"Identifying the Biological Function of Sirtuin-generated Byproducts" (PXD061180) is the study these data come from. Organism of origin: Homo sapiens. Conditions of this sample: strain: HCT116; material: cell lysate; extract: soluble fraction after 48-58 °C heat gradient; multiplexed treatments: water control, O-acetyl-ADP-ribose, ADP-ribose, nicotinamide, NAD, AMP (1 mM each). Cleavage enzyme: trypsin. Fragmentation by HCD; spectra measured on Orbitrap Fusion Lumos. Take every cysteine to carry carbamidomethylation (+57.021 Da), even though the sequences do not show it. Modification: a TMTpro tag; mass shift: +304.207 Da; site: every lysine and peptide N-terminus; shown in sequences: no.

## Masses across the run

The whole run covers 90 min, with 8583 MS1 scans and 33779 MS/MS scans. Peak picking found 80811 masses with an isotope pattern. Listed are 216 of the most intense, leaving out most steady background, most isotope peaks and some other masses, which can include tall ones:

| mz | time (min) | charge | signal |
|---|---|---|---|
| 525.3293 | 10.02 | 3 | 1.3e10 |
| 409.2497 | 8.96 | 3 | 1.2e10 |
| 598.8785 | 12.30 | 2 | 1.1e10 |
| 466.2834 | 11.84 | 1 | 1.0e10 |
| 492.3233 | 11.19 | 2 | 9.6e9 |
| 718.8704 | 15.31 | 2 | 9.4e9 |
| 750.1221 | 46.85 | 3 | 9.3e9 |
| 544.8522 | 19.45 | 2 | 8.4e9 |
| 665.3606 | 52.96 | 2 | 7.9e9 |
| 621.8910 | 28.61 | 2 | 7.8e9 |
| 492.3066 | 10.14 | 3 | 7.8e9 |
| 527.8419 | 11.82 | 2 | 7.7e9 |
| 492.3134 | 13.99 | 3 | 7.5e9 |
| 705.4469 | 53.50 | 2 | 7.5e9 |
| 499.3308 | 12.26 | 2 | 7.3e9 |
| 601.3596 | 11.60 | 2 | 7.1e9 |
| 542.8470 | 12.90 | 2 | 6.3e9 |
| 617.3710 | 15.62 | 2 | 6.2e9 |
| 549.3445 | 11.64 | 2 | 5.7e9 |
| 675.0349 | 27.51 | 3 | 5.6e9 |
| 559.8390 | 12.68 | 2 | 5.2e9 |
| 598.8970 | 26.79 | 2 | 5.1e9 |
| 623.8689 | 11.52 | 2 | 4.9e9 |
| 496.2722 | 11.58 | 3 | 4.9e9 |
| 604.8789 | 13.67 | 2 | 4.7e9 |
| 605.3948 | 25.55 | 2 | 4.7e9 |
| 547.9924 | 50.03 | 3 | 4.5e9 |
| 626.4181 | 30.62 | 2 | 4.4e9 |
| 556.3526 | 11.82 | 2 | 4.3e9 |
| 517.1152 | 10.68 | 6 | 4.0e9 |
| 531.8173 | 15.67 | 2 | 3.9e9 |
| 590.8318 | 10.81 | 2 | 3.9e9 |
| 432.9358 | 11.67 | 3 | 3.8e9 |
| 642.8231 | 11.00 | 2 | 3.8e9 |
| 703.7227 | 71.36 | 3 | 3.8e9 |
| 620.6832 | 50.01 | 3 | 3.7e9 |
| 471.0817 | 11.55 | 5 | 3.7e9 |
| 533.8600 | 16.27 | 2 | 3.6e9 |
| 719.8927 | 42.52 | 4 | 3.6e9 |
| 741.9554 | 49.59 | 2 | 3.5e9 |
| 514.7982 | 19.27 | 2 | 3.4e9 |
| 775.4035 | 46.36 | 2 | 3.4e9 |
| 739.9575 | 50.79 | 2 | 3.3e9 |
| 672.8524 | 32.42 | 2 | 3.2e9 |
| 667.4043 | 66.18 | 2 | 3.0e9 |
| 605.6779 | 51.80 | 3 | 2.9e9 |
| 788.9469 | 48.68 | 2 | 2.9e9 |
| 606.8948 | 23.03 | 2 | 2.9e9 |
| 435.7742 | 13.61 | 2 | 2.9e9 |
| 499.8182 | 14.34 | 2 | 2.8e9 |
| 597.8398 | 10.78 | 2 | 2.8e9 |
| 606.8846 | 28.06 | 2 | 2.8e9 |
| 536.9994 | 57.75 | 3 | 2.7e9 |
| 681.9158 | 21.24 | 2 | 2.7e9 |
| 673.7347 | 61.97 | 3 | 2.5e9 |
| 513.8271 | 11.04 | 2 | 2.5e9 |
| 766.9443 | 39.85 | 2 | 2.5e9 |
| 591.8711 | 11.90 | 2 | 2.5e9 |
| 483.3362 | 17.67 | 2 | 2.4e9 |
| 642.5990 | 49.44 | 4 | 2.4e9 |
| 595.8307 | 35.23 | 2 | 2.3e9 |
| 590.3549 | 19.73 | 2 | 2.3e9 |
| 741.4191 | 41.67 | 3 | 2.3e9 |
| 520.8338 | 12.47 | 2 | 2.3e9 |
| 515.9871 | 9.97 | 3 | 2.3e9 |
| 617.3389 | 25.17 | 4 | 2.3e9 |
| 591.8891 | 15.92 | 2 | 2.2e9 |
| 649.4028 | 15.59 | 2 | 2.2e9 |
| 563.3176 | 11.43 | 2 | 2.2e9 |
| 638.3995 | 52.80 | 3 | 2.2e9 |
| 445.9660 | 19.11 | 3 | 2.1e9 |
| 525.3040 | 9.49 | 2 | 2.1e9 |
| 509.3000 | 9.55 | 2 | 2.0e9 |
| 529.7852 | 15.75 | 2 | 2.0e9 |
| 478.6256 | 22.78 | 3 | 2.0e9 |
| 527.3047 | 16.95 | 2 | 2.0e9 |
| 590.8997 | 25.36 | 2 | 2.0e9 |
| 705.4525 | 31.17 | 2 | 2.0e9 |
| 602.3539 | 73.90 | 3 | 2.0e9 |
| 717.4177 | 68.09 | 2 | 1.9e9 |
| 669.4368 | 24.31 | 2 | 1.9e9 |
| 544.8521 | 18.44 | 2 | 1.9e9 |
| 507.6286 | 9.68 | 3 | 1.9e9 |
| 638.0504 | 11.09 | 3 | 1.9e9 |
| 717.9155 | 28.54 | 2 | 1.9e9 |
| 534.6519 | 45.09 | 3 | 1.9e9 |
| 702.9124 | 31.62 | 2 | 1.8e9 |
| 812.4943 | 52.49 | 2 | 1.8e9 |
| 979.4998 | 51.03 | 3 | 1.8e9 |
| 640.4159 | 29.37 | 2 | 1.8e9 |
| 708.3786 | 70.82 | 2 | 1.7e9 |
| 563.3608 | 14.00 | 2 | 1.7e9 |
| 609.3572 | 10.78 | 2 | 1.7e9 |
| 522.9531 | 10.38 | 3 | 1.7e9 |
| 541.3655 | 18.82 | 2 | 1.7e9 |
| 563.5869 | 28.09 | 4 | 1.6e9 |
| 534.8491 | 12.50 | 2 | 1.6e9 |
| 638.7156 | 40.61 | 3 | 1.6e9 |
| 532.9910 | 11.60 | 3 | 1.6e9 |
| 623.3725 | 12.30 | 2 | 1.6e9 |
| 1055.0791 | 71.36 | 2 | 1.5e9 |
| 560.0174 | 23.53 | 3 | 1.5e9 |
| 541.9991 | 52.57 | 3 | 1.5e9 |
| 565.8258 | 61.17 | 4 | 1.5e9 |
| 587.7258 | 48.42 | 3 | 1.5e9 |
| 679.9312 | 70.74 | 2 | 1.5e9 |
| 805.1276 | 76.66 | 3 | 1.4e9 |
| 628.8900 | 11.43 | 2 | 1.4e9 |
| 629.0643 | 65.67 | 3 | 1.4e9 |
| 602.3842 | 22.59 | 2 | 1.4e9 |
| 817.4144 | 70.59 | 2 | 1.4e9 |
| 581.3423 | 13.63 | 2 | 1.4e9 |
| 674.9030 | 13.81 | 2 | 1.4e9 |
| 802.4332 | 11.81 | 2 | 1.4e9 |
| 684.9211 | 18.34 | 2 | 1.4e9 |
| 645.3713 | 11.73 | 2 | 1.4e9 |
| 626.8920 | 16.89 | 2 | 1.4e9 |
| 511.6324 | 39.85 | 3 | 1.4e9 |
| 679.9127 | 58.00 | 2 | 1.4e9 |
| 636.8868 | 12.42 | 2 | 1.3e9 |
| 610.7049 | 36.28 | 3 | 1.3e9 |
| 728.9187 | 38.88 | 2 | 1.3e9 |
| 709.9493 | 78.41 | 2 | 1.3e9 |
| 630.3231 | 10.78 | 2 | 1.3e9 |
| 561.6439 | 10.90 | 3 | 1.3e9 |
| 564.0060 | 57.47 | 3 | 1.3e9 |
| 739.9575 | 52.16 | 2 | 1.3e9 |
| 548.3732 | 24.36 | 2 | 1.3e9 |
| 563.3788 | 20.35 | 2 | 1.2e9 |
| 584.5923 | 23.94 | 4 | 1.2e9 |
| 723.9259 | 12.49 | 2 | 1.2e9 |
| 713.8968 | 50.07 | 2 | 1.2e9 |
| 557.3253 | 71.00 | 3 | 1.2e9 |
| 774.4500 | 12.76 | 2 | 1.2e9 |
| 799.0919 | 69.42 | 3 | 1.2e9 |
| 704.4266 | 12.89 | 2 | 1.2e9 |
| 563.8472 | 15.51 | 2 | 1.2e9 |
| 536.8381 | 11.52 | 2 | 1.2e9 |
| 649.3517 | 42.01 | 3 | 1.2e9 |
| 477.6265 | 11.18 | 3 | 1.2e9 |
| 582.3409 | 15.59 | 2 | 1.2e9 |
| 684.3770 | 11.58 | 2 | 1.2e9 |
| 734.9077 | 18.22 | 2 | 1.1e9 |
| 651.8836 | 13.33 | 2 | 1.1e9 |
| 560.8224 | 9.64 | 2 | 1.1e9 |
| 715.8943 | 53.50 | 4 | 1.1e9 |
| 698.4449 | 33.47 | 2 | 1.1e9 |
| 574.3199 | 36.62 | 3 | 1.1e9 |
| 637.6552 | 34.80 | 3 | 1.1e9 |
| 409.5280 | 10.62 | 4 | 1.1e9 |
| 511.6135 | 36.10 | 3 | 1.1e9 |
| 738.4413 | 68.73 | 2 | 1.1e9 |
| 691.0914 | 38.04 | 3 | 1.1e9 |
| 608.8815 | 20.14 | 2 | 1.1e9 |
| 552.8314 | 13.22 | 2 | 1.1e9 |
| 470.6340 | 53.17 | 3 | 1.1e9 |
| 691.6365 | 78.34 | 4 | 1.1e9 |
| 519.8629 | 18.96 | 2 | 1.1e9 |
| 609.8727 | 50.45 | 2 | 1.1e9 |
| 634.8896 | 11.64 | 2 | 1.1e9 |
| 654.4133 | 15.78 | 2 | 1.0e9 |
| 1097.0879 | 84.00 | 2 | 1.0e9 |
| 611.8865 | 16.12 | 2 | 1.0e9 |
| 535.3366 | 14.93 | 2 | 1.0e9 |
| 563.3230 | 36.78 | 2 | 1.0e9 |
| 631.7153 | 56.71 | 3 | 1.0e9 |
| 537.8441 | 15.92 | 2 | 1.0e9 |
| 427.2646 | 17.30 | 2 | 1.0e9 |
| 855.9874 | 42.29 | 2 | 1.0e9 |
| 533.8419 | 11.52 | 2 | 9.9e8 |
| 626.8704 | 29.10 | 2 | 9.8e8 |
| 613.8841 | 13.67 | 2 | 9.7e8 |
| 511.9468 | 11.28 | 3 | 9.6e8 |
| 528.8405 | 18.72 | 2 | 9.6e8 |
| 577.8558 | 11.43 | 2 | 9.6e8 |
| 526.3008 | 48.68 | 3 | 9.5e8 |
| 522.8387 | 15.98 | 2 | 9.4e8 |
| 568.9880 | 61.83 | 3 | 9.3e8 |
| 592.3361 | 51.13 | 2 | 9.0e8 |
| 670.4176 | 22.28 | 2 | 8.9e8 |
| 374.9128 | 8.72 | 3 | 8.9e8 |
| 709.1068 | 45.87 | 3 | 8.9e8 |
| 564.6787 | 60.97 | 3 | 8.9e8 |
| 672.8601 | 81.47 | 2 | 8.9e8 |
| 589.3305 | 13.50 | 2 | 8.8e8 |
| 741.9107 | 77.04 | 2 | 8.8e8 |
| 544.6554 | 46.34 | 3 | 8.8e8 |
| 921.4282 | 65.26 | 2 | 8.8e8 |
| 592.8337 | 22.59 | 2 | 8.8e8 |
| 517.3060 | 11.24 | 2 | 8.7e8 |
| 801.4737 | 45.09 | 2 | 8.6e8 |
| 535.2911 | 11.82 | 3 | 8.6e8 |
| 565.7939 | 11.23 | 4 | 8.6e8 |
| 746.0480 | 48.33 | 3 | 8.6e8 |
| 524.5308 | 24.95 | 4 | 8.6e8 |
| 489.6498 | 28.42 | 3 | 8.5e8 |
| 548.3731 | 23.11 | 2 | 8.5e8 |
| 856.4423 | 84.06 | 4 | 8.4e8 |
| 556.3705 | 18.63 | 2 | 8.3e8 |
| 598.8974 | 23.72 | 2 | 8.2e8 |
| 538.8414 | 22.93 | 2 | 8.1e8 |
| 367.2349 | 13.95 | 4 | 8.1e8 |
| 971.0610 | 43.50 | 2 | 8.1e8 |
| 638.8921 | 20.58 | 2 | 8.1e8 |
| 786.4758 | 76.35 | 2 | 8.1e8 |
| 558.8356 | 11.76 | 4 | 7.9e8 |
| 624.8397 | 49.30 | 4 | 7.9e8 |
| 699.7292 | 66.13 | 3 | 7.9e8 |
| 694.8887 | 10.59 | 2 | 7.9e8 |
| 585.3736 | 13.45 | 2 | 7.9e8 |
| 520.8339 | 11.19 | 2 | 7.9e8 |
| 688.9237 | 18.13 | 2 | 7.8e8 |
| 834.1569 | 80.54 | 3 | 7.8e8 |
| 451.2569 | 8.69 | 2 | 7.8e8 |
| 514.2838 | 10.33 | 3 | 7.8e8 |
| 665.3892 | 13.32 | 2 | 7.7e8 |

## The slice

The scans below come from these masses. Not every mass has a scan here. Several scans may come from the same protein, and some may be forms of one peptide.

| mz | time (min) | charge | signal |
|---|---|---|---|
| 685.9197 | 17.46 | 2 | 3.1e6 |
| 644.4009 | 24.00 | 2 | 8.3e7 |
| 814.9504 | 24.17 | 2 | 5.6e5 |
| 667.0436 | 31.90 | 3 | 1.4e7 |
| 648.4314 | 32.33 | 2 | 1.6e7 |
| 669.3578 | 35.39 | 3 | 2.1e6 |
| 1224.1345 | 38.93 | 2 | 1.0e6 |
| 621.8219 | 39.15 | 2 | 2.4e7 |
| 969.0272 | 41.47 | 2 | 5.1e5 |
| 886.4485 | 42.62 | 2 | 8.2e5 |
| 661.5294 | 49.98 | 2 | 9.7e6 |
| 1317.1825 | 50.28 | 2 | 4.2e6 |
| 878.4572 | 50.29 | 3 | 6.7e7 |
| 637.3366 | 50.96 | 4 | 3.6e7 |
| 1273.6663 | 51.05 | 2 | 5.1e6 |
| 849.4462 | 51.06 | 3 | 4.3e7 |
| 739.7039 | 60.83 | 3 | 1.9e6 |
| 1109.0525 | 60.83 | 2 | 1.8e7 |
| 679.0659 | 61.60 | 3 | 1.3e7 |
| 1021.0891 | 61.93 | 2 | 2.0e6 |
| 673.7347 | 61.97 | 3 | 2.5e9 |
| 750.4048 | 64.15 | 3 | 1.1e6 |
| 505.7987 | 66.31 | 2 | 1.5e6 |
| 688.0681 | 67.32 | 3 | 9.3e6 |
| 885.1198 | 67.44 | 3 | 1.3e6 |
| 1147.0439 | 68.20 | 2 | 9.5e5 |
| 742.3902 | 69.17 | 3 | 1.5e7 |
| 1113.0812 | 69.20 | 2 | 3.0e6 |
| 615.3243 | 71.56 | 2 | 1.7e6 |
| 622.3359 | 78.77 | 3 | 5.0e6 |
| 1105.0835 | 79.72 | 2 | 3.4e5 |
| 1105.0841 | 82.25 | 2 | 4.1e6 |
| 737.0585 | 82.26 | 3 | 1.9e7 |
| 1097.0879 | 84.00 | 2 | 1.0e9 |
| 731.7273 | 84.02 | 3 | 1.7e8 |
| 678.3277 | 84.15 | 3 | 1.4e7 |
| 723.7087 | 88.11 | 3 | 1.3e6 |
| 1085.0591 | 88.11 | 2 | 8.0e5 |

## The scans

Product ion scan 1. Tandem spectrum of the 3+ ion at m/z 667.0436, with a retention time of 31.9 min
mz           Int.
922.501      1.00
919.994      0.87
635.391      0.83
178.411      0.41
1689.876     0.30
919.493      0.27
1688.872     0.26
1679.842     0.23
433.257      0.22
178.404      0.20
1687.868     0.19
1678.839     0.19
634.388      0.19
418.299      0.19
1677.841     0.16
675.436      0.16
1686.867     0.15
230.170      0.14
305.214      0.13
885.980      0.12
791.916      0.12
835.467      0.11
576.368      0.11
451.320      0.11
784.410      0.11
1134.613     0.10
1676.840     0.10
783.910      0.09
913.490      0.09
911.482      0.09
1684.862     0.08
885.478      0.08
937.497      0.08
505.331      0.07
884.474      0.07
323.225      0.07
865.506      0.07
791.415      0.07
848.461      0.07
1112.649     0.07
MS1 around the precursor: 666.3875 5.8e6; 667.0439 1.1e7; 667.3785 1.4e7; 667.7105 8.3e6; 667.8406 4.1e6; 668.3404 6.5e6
Likeliest peptide: LSAVCIADREEK - almost certain, 99%
Ion assignments:
305.21 → whole tag
418.30 → b1
433.26 → y4^2+
451.32 → y1
505.33 → b2
576.37 → b3
675.44 → b4
791.42 → y11^2+
791.92 → y11^2+ iso1
835.47 → b5
865.51 → y4
1134.61 → b8

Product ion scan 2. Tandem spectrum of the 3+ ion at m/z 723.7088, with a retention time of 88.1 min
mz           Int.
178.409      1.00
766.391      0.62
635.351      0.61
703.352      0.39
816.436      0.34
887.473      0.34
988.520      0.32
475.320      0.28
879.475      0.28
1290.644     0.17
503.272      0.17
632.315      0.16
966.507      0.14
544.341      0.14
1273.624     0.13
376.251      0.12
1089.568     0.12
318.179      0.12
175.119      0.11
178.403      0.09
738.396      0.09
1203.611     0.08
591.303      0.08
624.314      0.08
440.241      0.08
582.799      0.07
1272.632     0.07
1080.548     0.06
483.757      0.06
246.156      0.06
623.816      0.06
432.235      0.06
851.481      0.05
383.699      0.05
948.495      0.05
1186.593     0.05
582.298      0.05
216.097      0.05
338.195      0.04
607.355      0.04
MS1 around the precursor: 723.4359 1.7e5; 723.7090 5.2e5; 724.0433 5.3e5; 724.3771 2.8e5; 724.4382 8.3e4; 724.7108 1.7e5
Likeliest peptide: AVCMLSNTTAIAEAWAR - almost certain, 99%
Ion assignments:
175.12 → y1
216.10 → internal NT
246.16 → y2
376.25 → b1
432.24 → y3
475.32 → b2
503.27 → y4
607.36 → a3
632.32 → y5
635.35 → b3
703.35 → y6
738.40 → a4
766.39 → b4
816.44 → y7
851.48 → a5
879.48 → b5
887.47 → y8
948.50 → b6-H2O
966.51 → b6
988.52 → y9
1080.55 → b7
1089.57 → y10
1186.59 → y11-NH3
1203.61 → y11
1272.63 → y12-H2O
1273.62 → y12-NH3
1290.64 → y12

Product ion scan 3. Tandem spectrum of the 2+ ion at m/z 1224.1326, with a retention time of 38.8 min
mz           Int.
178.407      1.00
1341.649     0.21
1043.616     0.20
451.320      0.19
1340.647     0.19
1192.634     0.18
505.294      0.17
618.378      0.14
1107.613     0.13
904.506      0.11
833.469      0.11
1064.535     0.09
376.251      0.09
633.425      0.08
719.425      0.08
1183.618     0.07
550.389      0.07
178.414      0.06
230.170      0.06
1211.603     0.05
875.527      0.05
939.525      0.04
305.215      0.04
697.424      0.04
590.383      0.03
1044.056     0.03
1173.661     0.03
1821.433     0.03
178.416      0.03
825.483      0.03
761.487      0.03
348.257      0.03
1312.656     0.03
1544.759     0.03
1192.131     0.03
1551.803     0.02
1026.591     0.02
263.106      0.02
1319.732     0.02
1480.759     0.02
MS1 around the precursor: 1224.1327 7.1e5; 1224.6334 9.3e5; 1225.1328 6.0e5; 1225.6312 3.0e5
Likeliest peptide: AEITNACFEPANQM(ox)VK - almost certain, 99%
Ion assignments:
305.22 → whole tag
348.26 → a1
376.25 → b1
451.32 → y1
505.29 → b2
550.39 → y2
590.38 → a3
618.38 → b3
633.43 → y3-CH4SO
697.42 → y3
719.43 → b4
761.49 → y4-CH4SO
825.48 → y4
833.47 → b5
875.53 → y5-CH4SO
904.51 → b6
939.53 → y5
1043.62 → y7-CH4SO
1064.54 → b7
1107.61 → y7
1183.62 → a8
1192.13 → precursor-CH4SO^2+
1211.60 → b8
1312.66 → a9
1319.73 → y9-CH4SO
1340.65 → b9
1341.65 → b9 iso1

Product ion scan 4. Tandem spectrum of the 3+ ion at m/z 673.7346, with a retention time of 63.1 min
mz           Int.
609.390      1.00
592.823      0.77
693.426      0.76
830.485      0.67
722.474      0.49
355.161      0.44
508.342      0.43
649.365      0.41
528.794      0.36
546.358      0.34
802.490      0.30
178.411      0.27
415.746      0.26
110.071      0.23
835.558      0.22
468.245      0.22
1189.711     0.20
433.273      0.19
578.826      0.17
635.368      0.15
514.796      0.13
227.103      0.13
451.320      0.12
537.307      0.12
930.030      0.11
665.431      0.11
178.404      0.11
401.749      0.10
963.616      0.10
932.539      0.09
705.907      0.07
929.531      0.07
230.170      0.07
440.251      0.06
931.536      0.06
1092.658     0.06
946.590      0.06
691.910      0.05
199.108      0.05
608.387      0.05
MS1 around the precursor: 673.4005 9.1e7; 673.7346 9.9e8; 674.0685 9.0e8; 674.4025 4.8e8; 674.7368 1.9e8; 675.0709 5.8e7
Likeliest peptide: QLFHPEQLITGK - more likely than not, 70%; else QIFHPEQLITGK - less likely, 30%
Ion assignments (first sequence):
110.07 → imm H
199.11 → internal PE-CO
227.10 → internal PE
355.16 → internal PEQ
415.75 → b4^2+
433.27 → b1
451.32 → y1
468.25 → internal PEQL
508.34 → y2
528.79 → b6^2+
546.36 → b2
592.82 → b7^2+
609.39 → y3
649.37 → b8^2+
665.43 → a3
693.43 → b3
705.91 → b9^2+
722.47 → y4
802.49 → a4
830.49 → b4
835.56 → y5
946.59 → y6-NH3
963.62 → y6
1092.66 → y7
1189.71 → y8

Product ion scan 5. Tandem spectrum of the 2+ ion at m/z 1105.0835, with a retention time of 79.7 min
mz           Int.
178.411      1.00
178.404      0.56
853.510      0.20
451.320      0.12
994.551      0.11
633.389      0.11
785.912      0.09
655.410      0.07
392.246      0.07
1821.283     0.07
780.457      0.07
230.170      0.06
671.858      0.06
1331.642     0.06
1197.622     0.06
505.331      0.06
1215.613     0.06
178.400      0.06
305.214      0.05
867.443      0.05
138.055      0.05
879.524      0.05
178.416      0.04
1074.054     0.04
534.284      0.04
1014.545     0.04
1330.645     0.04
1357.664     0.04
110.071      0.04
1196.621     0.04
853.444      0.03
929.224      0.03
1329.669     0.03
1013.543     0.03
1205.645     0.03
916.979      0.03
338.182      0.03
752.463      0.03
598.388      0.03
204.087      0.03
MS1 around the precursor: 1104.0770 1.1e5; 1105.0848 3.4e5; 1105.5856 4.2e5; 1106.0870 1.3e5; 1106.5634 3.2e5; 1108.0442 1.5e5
Likeliest peptide: SIQFVDW(ox)CPTGFK - highly likely, 90%
Ion assignments:
305.21 → whole tag
392.25 → b1
451.32 → y1
505.33 → b2
598.39 → y2
633.39 → b3
655.41 → y3
752.46 → a4
780.46 → b4
853.51 → y5
879.52 → b5
994.55 → b6
1013.54 → y6
1014.55 → y6 iso1
1196.62 → b7
1215.61 → y7
1330.65 → y8
1331.64 → y8 iso1

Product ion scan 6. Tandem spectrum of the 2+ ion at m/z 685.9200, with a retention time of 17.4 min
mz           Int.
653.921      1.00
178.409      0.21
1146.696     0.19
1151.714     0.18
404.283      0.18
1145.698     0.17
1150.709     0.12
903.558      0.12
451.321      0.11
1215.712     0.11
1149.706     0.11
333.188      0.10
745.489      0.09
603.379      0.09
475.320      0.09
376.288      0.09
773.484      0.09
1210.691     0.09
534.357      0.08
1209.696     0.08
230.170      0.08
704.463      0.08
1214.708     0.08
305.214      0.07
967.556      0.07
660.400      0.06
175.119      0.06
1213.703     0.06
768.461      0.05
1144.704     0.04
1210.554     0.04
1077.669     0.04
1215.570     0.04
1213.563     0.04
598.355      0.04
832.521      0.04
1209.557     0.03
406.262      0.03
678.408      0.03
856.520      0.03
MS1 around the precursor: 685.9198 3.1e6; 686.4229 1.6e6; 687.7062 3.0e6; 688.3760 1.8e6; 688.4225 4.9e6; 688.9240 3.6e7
Likeliest peptide: VAQGIM(ox)K - almost certain, 99%
Ion assignments:
305.21 → whole tag
376.29 → a1
404.28 → b1
451.32 → y1
475.32 → b2
534.36 → y2-CH4SO
598.36 → y2
603.38 → b3
653.92 → precursor-CH4SO^2+
660.40 → b4
704.46 → y4-CH4SO
745.49 → a5
768.46 → y4
773.48 → b5
832.52 → y5-CH4SO
856.52 → b6-CH4SO
903.56 → y6-CH4SO
967.56 → y6

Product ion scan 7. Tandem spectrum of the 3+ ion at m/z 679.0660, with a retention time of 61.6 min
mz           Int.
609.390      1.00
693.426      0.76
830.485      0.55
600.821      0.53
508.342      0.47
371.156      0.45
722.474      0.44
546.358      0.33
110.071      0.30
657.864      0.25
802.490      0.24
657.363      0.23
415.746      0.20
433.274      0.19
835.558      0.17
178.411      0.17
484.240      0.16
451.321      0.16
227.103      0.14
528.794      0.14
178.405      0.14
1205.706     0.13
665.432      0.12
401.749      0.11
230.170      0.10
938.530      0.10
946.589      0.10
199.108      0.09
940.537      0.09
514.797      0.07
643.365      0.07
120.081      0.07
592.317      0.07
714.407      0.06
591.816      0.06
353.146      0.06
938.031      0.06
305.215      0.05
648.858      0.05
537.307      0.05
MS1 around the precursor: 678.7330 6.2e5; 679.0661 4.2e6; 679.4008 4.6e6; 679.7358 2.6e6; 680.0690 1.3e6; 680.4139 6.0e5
Likeliest peptide: QLFHP(ox)EQLITGK - about even, 60%; else QIFHP(ox)EQLITGK - less likely, 10%; else none of these - less likely, 30%
Ion assignments (first sequence):
110.07 → imm H
120.08 → imm F
305.22 → whole tag
353.15 → internal P(ox)EQ-H2O
371.16 → internal P(ox)EQ
415.75 → b4^2+
433.27 → b1
451.32 → y1
484.24 → internal P(ox)EQL
508.34 → y2
546.36 → b2
591.82 → b7-H2O^2+
592.32 → b7-H2O^2+ iso1
600.82 → b7^2+
609.39 → y3
657.36 → b8^2+
657.86 → b8^2+ iso1
665.43 → a3
693.43 → b3
722.47 → y4
802.49 → a4
830.49 → b4
835.56 → y5
946.59 → y6-NH3
1205.71 → y8

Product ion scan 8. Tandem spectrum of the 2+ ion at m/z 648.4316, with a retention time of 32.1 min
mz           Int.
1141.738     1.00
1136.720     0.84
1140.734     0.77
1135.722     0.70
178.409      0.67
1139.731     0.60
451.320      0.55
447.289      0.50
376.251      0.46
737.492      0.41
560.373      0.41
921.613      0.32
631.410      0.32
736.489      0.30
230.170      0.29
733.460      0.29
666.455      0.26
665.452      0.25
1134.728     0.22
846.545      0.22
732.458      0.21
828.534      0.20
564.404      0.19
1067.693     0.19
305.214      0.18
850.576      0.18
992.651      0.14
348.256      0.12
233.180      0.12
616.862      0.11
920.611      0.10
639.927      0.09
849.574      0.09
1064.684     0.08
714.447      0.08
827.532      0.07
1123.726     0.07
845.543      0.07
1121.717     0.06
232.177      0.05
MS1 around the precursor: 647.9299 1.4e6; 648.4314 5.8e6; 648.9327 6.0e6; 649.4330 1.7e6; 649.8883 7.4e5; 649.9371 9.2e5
Likeliest peptide: AAIATIK - almost certain, 99%
Ion assignments:
305.21 → whole tag
348.26 → a1
376.25 → b1
447.29 → b2
451.32 → y1
560.37 → b3
564.40 → y2
631.41 → b4
665.45 → y3
714.45 → b5-H2O
732.46 → b5
736.49 → y4
827.53 → b6-H2O
845.54 → b6
849.57 → y5
920.61 → y6

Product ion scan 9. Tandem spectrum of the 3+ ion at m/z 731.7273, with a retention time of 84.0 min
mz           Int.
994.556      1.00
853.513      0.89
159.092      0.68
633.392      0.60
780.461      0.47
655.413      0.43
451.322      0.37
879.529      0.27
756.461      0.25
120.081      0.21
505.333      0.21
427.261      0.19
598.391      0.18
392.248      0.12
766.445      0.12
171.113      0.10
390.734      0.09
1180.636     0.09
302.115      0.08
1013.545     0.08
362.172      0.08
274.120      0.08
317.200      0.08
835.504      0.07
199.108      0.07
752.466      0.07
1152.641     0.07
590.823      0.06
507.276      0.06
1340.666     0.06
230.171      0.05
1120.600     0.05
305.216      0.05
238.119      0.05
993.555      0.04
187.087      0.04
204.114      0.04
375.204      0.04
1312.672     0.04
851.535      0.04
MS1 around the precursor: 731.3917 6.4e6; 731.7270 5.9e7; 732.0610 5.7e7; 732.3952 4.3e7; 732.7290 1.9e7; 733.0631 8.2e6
Relative to scan 5, this peptide measures about 15.99 Da lighter. Recurring here: that scan's b4, b5, b6, y1, y2, y3, y5 and y6. Moved by the same mass: scan 5's b7 to 1180.64.
Likeliest peptide: SIQFVDWCPTGFK - almost certain, 99%
Ion assignments:
120.08 → imm F
159.09 → imm W
171.11 → internal PT-CO
199.11 → internal PT
274.12 → internal DW-CO
302.12 → internal DW
305.22 → whole tag
362.17 → internal FVD
375.20 → internal QFV
392.25 → b1
427.26 → y5^2+
451.32 → y1
505.33 → b2
507.28 → y6^2+
598.39 → y2
633.39 → b3
655.41 → y3
752.47 → a4
756.46 → y4
780.46 → b4
835.50 → y5-H2O
851.54 → a5
853.51 → y5
879.53 → b5
994.56 → b6
1013.55 → y6
1152.64 → a7
1180.64 → b7
1312.67 → a8
1340.67 → b8

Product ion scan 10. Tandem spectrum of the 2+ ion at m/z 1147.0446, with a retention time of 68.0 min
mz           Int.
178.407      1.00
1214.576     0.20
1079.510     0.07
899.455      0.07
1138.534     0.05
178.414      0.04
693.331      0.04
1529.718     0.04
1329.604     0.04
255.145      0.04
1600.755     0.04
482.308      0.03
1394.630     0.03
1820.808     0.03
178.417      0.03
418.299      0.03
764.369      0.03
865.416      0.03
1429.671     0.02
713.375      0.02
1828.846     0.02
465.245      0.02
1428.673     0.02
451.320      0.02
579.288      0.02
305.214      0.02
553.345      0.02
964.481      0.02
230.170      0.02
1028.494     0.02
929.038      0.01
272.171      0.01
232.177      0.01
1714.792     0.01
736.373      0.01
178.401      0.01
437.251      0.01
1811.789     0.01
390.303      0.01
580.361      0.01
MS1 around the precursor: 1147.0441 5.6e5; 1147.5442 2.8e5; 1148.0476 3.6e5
Likeliest peptide: CNNATVDWEWCAPLPR - almost certain, 99%
Ion assignments:
255.15 → y2-NH3
272.17 → y2
305.21 → whole tag
437.25 → a1
465.25 → b1
482.31 → y4
553.35 → y5
579.29 → b2
693.33 → b3
713.38 → y6
736.37 → a4
764.37 → b4
865.42 → b5
899.46 → y7
964.48 → b6
1028.49 → y8
1079.51 → b7
1138.53 → precursor-NH3^2+
1214.58 → y9
1329.60 → y10
1394.63 → b9
1428.67 → y11
1429.67 → y11 iso1
1529.72 → y12
1600.76 → y13
1714.79 → y14
1811.79 → b12
1828.85 → y15

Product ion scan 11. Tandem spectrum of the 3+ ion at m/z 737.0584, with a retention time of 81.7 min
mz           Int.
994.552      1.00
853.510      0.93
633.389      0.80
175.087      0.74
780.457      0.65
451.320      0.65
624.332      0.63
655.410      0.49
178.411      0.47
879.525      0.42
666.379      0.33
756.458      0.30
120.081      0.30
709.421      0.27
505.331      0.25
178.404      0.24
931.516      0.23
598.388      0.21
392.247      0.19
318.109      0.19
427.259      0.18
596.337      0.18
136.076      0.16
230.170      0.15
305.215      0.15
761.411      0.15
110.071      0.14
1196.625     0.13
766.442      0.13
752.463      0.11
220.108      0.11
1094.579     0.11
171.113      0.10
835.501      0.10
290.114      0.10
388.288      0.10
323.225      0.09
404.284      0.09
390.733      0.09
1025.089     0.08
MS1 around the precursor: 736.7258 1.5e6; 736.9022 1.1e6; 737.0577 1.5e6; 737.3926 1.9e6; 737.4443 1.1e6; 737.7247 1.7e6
The same neutral mass as scan 5, in a different charge state, but 2 min later. The peaks in common include scan 5's b4, b5, b6, b7, y1, y2, y3 and y5.
Likeliest peptide: SIQFVDW(ox)CPTGFK - highly likely, 90%
Ion assignments:
120.08 → imm F
290.11 → internal DW(ox)-CO
305.22 → whole tag
318.11 → internal DW(ox)
392.25 → b1
427.26 → y5^2+
451.32 → y1
505.33 → b2
598.39 → y2
633.39 → b3
655.41 → y3
752.46 → a4
756.46 → y4
780.46 → b4
835.50 → y5-H2O
853.51 → y5
879.53 → b5
994.55 → b6
1196.63 → b7

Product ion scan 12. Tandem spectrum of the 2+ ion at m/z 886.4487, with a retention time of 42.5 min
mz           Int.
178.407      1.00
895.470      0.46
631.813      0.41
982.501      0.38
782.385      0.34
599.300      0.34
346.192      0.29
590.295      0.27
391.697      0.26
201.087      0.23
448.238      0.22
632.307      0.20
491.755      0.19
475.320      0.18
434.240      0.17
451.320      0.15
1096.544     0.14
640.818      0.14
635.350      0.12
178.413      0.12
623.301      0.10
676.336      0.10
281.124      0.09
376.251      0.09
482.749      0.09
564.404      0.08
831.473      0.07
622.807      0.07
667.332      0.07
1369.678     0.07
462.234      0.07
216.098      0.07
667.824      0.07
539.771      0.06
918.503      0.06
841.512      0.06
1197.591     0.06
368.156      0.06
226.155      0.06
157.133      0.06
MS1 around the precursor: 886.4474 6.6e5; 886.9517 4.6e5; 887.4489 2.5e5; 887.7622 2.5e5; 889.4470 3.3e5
Relative to scan 2, the neutral mass is about 397.22 Da lighter. Recurring here: that scan's b1, b2 and b3.
Likeliest peptide: AVCM(ox)LSNTTAIAEA - almost certain, 99%
Ion assignments:
201.09 → y2-H2O
376.25 → b1
475.32 → b2
635.35 → b3
782.39 → b4
831.47 → b5-CH4SO
895.47 → b5
918.50 → b6-CH4SO
982.50 → b6
1096.54 → b7
1197.59 → b8
1369.68 → b10

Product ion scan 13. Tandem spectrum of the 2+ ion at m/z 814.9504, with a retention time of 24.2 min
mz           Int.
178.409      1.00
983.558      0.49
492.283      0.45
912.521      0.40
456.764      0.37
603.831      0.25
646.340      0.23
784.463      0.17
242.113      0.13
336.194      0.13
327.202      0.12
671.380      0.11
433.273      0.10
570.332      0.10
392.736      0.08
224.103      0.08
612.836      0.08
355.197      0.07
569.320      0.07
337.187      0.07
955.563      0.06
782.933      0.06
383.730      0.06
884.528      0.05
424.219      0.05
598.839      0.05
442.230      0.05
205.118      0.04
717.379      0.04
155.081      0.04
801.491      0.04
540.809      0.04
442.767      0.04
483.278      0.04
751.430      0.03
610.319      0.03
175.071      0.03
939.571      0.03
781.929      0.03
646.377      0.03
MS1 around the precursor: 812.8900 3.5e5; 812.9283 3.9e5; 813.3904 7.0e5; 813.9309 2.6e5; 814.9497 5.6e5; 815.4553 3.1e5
Likeliest peptide: QHTLQAPGSISSV - almost certain, 99%
Ion assignments:
155.08 → internal PG
175.07 → internal SS
205.12 → y2
224.10 → internal PGS-H2O
242.11 → internal PGS
355.20 → internal PGSI
433.27 → b1
442.23 → internal PGSIS
483.28 → b6-H2O^2+
492.28 → b6^2+
540.81 → b7^2+
569.32 → b8^2+
570.33 → b2
603.83 → b9-H2O^2+
612.84 → b9^2+
646.34 → y7
671.38 → b3
717.38 → y8
784.46 → b4
884.53 → a5
912.52 → b5
955.56 → a6
983.56 → b6

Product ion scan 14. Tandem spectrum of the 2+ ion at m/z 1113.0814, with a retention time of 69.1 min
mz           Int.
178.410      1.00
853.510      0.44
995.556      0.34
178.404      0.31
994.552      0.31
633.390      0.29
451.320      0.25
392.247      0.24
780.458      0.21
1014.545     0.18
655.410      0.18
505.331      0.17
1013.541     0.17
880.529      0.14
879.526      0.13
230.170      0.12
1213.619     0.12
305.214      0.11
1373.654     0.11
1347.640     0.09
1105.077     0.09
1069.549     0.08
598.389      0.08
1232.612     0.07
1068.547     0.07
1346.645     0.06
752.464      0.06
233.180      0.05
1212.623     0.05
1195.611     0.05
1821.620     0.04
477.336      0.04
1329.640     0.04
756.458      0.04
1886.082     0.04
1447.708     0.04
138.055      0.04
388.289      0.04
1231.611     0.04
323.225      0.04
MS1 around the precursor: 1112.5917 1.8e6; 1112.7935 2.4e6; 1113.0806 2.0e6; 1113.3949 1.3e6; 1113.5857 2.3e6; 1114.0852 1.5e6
Relative to scan 9, this peptide measures about 31.99 Da heavier. Shared peaks include scan 9's b5, b6, y1, y2, y3, y4, y5 and y6. Moved by the same mass: that scan's b7 to 1212.62.
Likeliest peptide: SIQFVDW(diox)CPTGFK - highly likely, 90%
Ion assignments:
305.21 → whole tag
392.25 → b1
451.32 → y1
477.34 → a2
505.33 → b2
598.39 → y2
633.39 → b3
655.41 → y3
752.46 → a4
756.46 → y4
780.46 → b4
853.51 → y5
879.53 → b5
994.55 → b6
995.56 → b6 iso1
1013.54 → y6
1014.55 → y6 iso1
1212.62 → b7
1231.61 → y7
1346.65 → y8
1347.64 → y8 iso1

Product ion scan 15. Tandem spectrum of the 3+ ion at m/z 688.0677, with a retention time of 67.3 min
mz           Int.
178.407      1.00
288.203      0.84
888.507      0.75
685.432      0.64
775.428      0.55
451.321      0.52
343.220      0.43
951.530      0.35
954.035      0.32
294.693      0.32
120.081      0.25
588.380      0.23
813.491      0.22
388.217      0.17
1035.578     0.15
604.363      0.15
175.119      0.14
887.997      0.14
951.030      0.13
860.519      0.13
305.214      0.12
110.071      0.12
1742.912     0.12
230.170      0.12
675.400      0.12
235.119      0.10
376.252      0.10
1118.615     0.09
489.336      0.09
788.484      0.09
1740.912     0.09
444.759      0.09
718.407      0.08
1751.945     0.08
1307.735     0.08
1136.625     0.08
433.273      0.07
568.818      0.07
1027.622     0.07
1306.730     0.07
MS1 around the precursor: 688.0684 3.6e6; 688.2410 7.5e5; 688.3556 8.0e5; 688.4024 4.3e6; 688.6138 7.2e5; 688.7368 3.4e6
Likeliest peptide: ALDNGLFTLGAPHK - almost certain, 99%
Ion assignments:
110.07 → imm H
120.08 → imm F
235.12 → internal PH
294.69 → y2^2+
305.21 → whole tag
343.22 → y3^2+
376.25 → b1
451.32 → y1
489.34 → b2
588.38 → y2
604.36 → b3
685.43 → y3
718.41 → b4
775.43 → b5
813.49 → y5
860.52 → a6
888.51 → b6
1027.62 → y7
1035.58 → b7
1118.62 → b8-H2O
1136.63 → b8
1306.73 → b10
1307.74 → b10 iso1

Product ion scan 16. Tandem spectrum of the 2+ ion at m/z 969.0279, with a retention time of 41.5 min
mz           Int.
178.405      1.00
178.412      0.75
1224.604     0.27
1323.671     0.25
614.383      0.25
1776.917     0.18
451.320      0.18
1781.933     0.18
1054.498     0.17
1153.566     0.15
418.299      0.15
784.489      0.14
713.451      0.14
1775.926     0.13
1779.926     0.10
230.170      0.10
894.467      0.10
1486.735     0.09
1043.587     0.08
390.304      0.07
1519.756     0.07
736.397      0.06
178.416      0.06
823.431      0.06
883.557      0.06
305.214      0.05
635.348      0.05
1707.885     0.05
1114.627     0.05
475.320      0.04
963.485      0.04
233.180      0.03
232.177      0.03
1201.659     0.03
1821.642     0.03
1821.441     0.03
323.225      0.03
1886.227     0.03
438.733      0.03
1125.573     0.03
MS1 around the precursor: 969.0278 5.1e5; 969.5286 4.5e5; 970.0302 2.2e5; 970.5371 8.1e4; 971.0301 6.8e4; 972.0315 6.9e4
Likeliest peptide: LGCTSACVAVYK - almost certain, 99%
Ion assignments:
305.21 → whole tag
390.30 → a1
418.30 → b1
451.32 → y1
475.32 → b2
614.38 → y2
635.35 → b3
713.45 → y3
736.40 → b4
784.49 → y4
823.43 → b5
883.56 → y5
894.47 → b6
1043.59 → y6
1054.50 → b7
1114.63 → y7
1125.57 → a8
1153.57 → b8
1201.66 → y8
1224.60 → b9
1323.67 → b10
1486.74 → b11
1519.76 → y11

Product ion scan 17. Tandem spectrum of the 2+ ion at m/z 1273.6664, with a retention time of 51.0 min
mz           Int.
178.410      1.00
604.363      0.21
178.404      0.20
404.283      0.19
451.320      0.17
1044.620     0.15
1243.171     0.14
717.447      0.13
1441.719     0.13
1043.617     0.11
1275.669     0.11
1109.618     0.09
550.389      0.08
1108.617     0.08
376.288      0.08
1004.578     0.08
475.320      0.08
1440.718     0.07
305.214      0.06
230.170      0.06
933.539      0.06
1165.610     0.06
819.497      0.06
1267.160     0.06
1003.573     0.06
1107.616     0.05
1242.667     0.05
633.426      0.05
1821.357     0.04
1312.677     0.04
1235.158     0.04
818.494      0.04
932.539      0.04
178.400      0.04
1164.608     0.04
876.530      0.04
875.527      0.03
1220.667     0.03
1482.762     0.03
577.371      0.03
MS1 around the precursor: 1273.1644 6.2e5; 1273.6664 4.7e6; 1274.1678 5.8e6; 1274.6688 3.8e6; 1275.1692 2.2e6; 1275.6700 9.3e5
Relative to scan 3, this peptide measures about 99.07 Da heavier. Shared peaks include that scan's y1, y2 and y7. Shifted by that mass: scan 3's b1 to 475.32 (b2 here), b2 to 604.36 (b3 here), b3 to 717.45 (b4 here), b4 to 818.49 (b5 here), b5 to 932.54 (b6 here).
Likeliest peptide: VAEITNACFEPANQM(ox)VK - highly likely, 95%
Ion assignments:
305.21 → whole tag
376.29 → a1
404.28 → b1
451.32 → y1
475.32 → b2
550.39 → y2
604.36 → b3
633.43 → y3-CH4SO
717.45 → b4
818.49 → b5
875.53 → y5-CH4SO
932.54 → b6
1003.57 → b7
1043.62 → y7-CH4SO
1044.62 → y7-CH4SO iso1
1107.62 → y7

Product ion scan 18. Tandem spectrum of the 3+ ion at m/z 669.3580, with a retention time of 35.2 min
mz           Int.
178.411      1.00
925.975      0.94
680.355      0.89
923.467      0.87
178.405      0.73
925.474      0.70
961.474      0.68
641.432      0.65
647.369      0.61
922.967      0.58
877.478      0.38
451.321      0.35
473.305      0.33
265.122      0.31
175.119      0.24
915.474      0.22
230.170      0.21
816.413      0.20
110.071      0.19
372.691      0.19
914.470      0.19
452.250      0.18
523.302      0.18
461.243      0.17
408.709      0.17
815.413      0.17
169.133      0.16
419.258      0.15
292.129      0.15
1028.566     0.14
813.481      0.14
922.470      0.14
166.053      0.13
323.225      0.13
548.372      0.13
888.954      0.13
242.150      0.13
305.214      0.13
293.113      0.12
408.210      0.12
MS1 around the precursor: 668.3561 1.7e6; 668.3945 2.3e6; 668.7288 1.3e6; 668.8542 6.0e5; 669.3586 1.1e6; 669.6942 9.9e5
Likeliest peptide: NLDIERPTYTN(-nh3)LNR - less likely, 20%; else NLDIERPTYTNLN(-nh3)R - less likely, 20%; else none of these - about even, 60%
Ion assignments (first sequence):
175.12 → y1
305.21 → whole tag
419.26 → b1
523.30 → b6^2+
647.37 → b3
680.36 → y11^2+
961.47 → y8
1028.57 → b6-NH3

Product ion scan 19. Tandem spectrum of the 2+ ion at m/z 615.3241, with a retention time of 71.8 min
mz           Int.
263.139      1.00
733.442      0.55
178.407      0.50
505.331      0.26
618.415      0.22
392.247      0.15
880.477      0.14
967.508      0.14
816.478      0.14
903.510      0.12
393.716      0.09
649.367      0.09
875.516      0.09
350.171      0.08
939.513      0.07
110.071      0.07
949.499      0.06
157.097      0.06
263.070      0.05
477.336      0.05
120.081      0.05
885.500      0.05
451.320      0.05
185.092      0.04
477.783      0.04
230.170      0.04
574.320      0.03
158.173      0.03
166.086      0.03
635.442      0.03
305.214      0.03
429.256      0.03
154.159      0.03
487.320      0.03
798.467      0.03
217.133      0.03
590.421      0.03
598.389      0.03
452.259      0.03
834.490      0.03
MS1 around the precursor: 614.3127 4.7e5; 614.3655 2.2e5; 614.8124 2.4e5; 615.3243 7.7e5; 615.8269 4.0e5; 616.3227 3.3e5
Likeliest peptide: SILDM(ox)SPF - almost certain, 99%
Ion assignments:
120.08 → imm F
157.10 → internal SP-CO
166.09 → y1
185.09 → internal SP
263.07 → internal DM(ox)
263.14 → y2
305.21 → whole tag
350.17 → y3
392.25 → b1
477.34 → a2
487.32 → b2-H2O
505.33 → b2
590.42 → a3
618.42 → b3
733.44 → b4
816.48 → b5-CH4SO
880.48 → b5
903.51 → b6-CH4SO
939.51 → a6
949.50 → b6-H2O
967.51 → b6

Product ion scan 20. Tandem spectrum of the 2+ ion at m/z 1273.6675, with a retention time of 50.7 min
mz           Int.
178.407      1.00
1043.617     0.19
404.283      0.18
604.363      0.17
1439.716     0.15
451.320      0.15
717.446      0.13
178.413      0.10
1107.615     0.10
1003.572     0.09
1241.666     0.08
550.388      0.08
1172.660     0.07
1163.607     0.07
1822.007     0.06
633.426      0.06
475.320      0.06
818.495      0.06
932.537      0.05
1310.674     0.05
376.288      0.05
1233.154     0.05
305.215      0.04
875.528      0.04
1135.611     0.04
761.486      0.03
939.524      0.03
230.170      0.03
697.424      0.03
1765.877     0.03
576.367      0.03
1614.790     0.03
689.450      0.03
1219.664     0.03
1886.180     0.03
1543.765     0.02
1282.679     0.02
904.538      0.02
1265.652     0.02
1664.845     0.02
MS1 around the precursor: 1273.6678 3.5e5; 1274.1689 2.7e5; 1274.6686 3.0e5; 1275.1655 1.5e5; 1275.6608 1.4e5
Same precursor as scan 17 and at about the same time. Shared peaks include scan 17's b3, b4, b5, b6, b7, y1, y2 and y7.
Likeliest peptide: VAEITNACFEPANQM(ox)VK - almost certain, 99%
Ion assignments:
305.22 → whole tag
376.29 → a1
404.28 → b1
451.32 → y1
475.32 → b2
550.39 → y2
576.37 → a3
604.36 → b3
633.43 → y3-CH4SO
689.45 → a4
697.42 → y3
717.45 → b4
761.49 → y4-CH4SO
818.50 → b5
875.53 → y5-CH4SO
904.54 → a6
932.54 → b6
939.52 → y5
1003.57 → b7
1043.62 → y7-CH4SO
1107.62 → y7
1135.61 → a8
1163.61 → b8
1172.66 → y8-CH4SO
1241.67 → precursor-CH4SO^2+
1282.68 → a9
1310.67 → b9
1439.72 → b10
1543.77 → y10
1614.79 → y11
1664.85 → y12-CH4SO
1765.88 → y13-CH4SO

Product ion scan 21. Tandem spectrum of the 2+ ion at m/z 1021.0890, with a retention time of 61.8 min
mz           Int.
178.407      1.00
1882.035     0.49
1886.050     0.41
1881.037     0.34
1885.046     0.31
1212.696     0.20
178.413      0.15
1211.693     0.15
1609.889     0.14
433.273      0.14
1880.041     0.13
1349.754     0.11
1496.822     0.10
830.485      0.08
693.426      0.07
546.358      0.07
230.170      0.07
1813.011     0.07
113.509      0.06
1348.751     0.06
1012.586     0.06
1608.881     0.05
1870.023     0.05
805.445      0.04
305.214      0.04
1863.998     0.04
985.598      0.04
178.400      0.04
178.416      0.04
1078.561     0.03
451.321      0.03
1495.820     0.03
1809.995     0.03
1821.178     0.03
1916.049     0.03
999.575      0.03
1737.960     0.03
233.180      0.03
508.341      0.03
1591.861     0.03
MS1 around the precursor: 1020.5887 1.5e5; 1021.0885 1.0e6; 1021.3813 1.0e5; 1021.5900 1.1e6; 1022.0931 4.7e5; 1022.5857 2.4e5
Likeliest peptide: QLFHPEQLITGK with a sodium ion in place of a proton (+21.982 Da); the site is not settled - more likely than not, 75%; else QIFHPEQLITGK plus a sodium ion in place of a proton (+21.982 Da), site not determined - less likely, 15%
Ion assignments (first sequence):
305.21 → whole tag
433.27 → b1
451.32 → y1
508.34 → y2
546.36 → b2
693.43 → b3
830.49 → b4
1078.56 → b6
1211.69 → y8
1212.70 → y8 iso1
1348.75 → y9
1495.82 → y10

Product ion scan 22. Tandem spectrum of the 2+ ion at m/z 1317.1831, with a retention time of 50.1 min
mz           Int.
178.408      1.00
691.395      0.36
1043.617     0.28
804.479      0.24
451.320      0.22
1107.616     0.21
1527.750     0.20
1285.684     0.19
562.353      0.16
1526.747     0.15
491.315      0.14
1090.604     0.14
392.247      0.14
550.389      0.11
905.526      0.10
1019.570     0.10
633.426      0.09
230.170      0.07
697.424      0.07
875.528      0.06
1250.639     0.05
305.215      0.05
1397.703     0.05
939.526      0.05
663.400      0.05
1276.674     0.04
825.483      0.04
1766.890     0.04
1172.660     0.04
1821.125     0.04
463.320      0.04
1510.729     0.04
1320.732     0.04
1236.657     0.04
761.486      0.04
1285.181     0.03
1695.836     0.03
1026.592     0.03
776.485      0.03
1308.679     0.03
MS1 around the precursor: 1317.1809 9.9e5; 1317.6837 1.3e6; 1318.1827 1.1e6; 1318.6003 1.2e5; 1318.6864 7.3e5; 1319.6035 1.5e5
Compared with scan 20, this peptide measures about 87.03 Da heavier. The peaks in common include scan 20's y1, y2, y3, y5 and y7. Shifted by that mass: that scan's b1 to 491.32 (b2 here), b2 to 562.35 (b3 here), b3 to 691.40 (b4 here), b4 to 804.48 (b5 here), b5 to 905.53 (b6 here).
Likeliest peptide: SVAEITNACFEPANQM(ox)VK - almost certain, 99%
Ion assignments:
305.22 → whole tag
392.25 → b1
451.32 → y1
463.32 → a2
491.32 → b2
550.39 → y2
562.35 → b3
633.43 → y3-CH4SO
663.40 → a4
691.40 → b4
697.42 → y3
761.49 → y4-CH4SO
776.49 → a5
804.48 → b5
825.48 → y4
875.53 → y5-CH4SO
905.53 → b6
939.53 → y5
1019.57 → b7
1043.62 → y7-CH4SO
1090.60 → b8
1107.62 → y7
1172.66 → y8-CH4SO
1236.66 → y8
1250.64 → b9
1285.18 → precursor-CH4SO^2+
1308.68 → precursor-NH3^2+
1397.70 → b10
1526.75 → b11
1527.75 → b11 iso1

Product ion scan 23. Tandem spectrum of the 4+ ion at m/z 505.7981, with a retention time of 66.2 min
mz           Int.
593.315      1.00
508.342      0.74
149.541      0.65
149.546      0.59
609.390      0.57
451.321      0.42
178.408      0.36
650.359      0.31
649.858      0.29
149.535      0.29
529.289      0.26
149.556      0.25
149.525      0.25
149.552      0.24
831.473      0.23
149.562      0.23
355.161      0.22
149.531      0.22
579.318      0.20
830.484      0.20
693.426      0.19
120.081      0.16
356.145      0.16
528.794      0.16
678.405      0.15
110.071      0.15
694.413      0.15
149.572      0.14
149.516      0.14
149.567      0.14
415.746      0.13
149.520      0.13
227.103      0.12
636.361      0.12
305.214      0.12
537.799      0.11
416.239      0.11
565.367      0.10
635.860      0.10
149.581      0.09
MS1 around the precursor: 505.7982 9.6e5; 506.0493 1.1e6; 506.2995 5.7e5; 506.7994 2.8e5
Likeliest peptide: QLFHPEQ(deam)LITGK - about even, 45%; else Q(deam)LFHPEQLITGK - about even, 45%; else Q(deam)IFHPEQLITGK - less likely, 5%
Ion assignments (first sequence):
110.07 → imm H
120.08 → imm F
305.21 → whole tag
356.15 → internal PEQ(deam)
415.75 → b4^2+
451.32 → y1
508.34 → y2
528.79 → b6^2+
593.32 → b7^2+
609.39 → y3
649.86 → b8^2+
650.36 → b8^2+ iso1
693.43 → b3
830.48 → b4

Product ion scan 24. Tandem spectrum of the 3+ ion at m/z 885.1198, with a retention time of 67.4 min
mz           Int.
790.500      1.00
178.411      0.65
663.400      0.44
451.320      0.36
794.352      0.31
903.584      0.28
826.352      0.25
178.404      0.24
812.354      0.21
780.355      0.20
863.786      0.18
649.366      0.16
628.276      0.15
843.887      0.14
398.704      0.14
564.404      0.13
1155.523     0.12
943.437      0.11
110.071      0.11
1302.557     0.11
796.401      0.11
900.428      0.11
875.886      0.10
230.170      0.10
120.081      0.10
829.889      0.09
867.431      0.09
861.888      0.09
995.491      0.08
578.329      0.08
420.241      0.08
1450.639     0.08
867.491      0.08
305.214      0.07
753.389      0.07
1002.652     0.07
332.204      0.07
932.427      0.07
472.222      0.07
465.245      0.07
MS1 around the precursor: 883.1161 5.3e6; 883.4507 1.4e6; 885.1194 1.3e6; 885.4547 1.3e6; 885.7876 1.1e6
Likeliest peptide: DFWNQCM(ox)PDHVIPEIK - almost certain, 99%
Ion assignments:
110.07 → imm H
120.08 → imm F
305.21 → whole tag
420.24 → b1
451.32 → y1
465.25 → internal DHVI
564.40 → y2
753.39 → b3
790.50 → y4
826.35 → b10^2+
863.79 → precursor-CH4SO^3+
867.43 → b4
875.89 → b11^2+
903.58 → y5
932.43 → b12^2+
995.49 → b5
1002.65 → y6
1155.52 → b6
1302.56 → b7
1450.64 → b9-CH4SO

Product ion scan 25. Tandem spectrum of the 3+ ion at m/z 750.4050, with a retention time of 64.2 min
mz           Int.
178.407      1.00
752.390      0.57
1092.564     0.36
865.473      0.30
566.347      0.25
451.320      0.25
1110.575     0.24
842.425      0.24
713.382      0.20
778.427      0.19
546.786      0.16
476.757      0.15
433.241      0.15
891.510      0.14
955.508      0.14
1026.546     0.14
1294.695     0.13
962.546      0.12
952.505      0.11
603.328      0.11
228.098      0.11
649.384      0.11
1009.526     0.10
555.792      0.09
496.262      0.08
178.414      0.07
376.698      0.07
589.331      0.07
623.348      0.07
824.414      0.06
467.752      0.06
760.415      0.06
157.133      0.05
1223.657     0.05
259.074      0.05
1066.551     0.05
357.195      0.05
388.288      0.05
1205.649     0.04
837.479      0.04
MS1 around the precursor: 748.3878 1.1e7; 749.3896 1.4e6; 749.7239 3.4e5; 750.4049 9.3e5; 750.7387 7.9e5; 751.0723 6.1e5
Likeliest peptide: NFGEISGTIAIEM(ox)DK - almost certain, 99%
Ion assignments:
357.20 → y3^2+
451.32 → y1
566.35 → y2
623.35 → b3
649.38 → y3-CH4SO
713.38 → y3
752.39 → b4
778.43 → y4-CH4SO
824.41 → y4-H2O
837.48 → a5
842.43 → y4
865.47 → b5
891.51 → y5-CH4SO
952.51 → b6
955.51 → y5
962.55 → y6-CH4SO
1009.53 → b7
1026.55 → y6
1092.56 → b8-H2O
1110.58 → b8
1205.65 → b9-H2O
1223.66 → b9
1294.70 → b10

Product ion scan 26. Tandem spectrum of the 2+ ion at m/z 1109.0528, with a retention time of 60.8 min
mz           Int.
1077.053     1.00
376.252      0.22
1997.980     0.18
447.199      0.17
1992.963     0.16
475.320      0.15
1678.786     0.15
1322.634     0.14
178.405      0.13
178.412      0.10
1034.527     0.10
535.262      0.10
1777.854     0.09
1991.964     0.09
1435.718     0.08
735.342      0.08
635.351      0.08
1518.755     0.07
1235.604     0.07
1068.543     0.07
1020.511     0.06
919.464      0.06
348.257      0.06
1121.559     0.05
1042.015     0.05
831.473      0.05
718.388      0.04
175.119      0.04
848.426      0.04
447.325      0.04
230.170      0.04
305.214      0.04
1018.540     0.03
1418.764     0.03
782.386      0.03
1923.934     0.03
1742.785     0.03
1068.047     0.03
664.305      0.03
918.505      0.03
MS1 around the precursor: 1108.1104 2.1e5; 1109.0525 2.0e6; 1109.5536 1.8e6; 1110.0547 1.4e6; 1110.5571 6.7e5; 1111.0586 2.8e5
Against scan 2, the neutral mass is about 47.99 Da heavier. Shared peaks include scan 2's b1, b2, b3 and y1.
Likeliest peptide: AVCM(ox)LSNTTAIAEAW(diox)AR - highly likely, 85%; else none of these - less likely, 15%
Ion assignments:
175.12 → y1
305.21 → whole tag
348.26 → a1
376.25 → b1
447.20 → y3-NH3
447.33 → a2
475.32 → b2
535.26 → y4
635.35 → b3
664.31 → y5
718.39 → b4-CH4SO
735.34 → y6
782.39 → b4
831.47 → b5-CH4SO
848.43 → y7
918.51 → b6-CH4SO
919.46 → y8
1020.51 → y9
1077.05 → precursor-CH4SO^2+
1121.56 → y10
1235.60 → y11
1322.63 → y12
1418.76 → b11-CH4SO
1435.72 → y13
1518.76 → y14-CH4SO
1678.79 → y15-CH4SO
1742.79 → y15
1777.85 → y16-CH4SO

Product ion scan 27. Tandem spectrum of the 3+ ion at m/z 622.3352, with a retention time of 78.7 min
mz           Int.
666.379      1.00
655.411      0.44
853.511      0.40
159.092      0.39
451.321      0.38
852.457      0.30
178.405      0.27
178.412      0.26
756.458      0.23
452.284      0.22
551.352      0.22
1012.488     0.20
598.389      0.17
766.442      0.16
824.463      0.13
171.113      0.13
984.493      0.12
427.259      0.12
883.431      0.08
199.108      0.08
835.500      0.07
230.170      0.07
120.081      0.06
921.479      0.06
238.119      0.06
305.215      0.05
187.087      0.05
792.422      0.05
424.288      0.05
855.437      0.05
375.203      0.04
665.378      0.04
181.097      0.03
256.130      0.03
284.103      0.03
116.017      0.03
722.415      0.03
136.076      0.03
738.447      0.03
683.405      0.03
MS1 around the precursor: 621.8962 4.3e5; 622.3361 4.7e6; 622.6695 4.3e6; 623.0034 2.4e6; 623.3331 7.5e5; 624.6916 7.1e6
Against scan 9, the neutral mass is about 328.18 Da lighter. The peaks in common include scan 9's y1, y2, y3, y4, y5 and y5^2+. Shifted by that mass: that scan's b4 to 452.28 (b1 here), b5 to 551.35 (b2 here), b6 to 666.38 (b3 here), b7 to 852.46 (b4 here), b8 to 1012.49 (b5 here).
Likeliest peptide: FVDWCPTGFK - almost certain, 99%
Ion assignments:
120.08 → imm F
159.09 → imm W
171.11 → internal PT-CO
181.10 → internal PT-H2O
199.11 → internal PT
238.12 → internal PTG-H2O
256.13 → internal PTG
305.22 → whole tag
424.29 → a1
427.26 → y5^2+
451.32 → y1
452.28 → b1
551.35 → b2
598.39 → y2
655.41 → y3
666.38 → b3
738.45 → y4-H2O
756.46 → y4
824.46 → a4
835.50 → y5-H2O
852.46 → b4
853.51 → y5
984.49 → a5
1012.49 → b5

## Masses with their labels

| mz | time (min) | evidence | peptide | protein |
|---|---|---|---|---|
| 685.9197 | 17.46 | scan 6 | VAQGIM(ox)K | KBTBD4 |
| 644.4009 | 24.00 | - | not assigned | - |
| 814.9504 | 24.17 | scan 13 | QHTLQAPGSISSV | HSPA14 |
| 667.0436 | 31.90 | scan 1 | LSAVCIADREEK | DHX40 |
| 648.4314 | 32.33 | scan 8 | AAIATIK | TUBA1B (or a close relative) |
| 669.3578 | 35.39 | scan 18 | NLDIERPTYTN(-nh3)LNR (only a guess) | TUBA1B (or a close relative), if the peptide is right |
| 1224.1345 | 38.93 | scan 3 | AEITNACFEPANQM(ox)VK | TUBA1B (or a close relative) |
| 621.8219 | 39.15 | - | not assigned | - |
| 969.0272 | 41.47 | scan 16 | LGCTSACVAVYK | HSPA14 |
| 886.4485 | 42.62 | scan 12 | AVCM(ox)LSNTTAIAEA | TUBA1B (or a close relative) |
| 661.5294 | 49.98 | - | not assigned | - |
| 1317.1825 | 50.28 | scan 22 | SVAEITNACFEPANQM(ox)VK | TUBA1B (or a close relative) |
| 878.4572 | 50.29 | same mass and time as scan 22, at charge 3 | SVAEITNACFEPANQM(ox)VK | TUBA1B (or a close relative) |
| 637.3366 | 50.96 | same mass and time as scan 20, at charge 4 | VAEITNACFEPANQM(ox)VK | TUBA1B (or a close relative) |
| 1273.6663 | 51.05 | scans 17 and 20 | VAEITNACFEPANQM(ox)VK | TUBA1B (or a close relative) |
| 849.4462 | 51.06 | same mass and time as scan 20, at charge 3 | VAEITNACFEPANQM(ox)VK | TUBA1B (or a close relative) |
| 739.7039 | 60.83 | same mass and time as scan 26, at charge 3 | AVCM(ox)LSNTTAIAEAW(diox)AR | TUBA1B (or a close relative) |
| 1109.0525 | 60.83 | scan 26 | AVCM(ox)LSNTTAIAEAW(diox)AR | TUBA1B (or a close relative) |
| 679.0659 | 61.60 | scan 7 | QLFHP(ox)EQLITGK (uncertain) | TUBA1B (or a close relative), if the peptide is right |
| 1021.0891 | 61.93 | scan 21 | QLFHPEQLITGK and a sodium ion in place of a proton (+21.982 Da), position not fixed by the fragments (I or L uncertain) | TUBA1B (or a close relative) |
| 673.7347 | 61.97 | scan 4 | QLFHPEQLITGK (I or L uncertain) | TUBA1B (or a close relative) |
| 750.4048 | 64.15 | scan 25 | NFGEISGTIAIEM(ox)DK | FRG1 |
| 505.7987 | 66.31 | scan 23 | QLFHPEQ(deam)LITGK (site uncertain) | TUBA1B (or a close relative) |
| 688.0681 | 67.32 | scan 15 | ALDNGLFTLGAPHK | FRG1 |
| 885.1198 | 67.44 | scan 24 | DFWNQCM(ox)PDHVIPEIK | DHX40 |
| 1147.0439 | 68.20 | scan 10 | CNNATVDWEWCAPLPR | KBTBD4 |
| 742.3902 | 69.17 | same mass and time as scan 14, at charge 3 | SIQFVDW(diox)CPTGFK | TUBA1B (or a close relative) |
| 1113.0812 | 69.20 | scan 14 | SIQFVDW(diox)CPTGFK | TUBA1B (or a close relative) |
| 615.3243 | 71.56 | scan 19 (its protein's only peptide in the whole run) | SILDM(ox)SPF | CLCN3 (rests on one peptide) |
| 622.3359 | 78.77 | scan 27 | FVDWCPTGFK | TUBA1B (or a close relative) |
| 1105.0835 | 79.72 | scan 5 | SIQFVDW(ox)CPTGFK | TUBA1B (or a close relative) |
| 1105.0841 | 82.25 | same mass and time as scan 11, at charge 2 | SIQFVDW(ox)CPTGFK | TUBA1B (or a close relative) |
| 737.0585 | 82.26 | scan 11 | SIQFVDW(ox)CPTGFK | TUBA1B (or a close relative) |
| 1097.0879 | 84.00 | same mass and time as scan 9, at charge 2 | SIQFVDWCPTGFK | TUBA1B (or a close relative) |
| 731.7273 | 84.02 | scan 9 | SIQFVDWCPTGFK | TUBA1B (or a close relative) |
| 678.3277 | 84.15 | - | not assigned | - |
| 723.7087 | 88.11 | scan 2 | AVCMLSNTTAIAEAWAR | TUBA1B (or a close relative) |
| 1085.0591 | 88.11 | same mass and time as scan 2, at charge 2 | AVCMLSNTTAIAEAWAR | TUBA1B (or a close relative) |

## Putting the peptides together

- Scans 1 and 24: 2 peptides of Probable ATP-dependent RNA helicase DHX40 (DHX40, Q8IX18). These scans cover residues 29-40 and 412-427 of its 779 residues.
- Scans 2, 3, 4, 5, 8, 9, 11, 12, 14, 17, 20, 21, 22, 23, 26 and 27: 9 peptides of Tubulin alpha-1B chain (TUBA1B, P68363). These scans cover residues 85-96, 287-304, 330-336, 340-352 and 374-390 of its 451 residues. Each could also come from a close relative. Scans 7 and 18 may belong here too.
- Scans 6 and 10: 2 peptides of Kelch repeat and BTB domain-containing protein 4 (KBTBD4, Q9NVX7). These scans cover residues 46-52 and 317-332 of its 534 residues.
- Scans 13 and 16: 2 peptides of Heat shock 70 kDa protein 14 (HSPA14, Q0VDF9). These scans cover residues 8-19 and 427-439 of its 509 residues.
- Scans 15 and 25: 2 peptides of Protein FRG1 (FRG1, Q14331). These scans cover residues 52-66 and 72-85 of its 258 residues.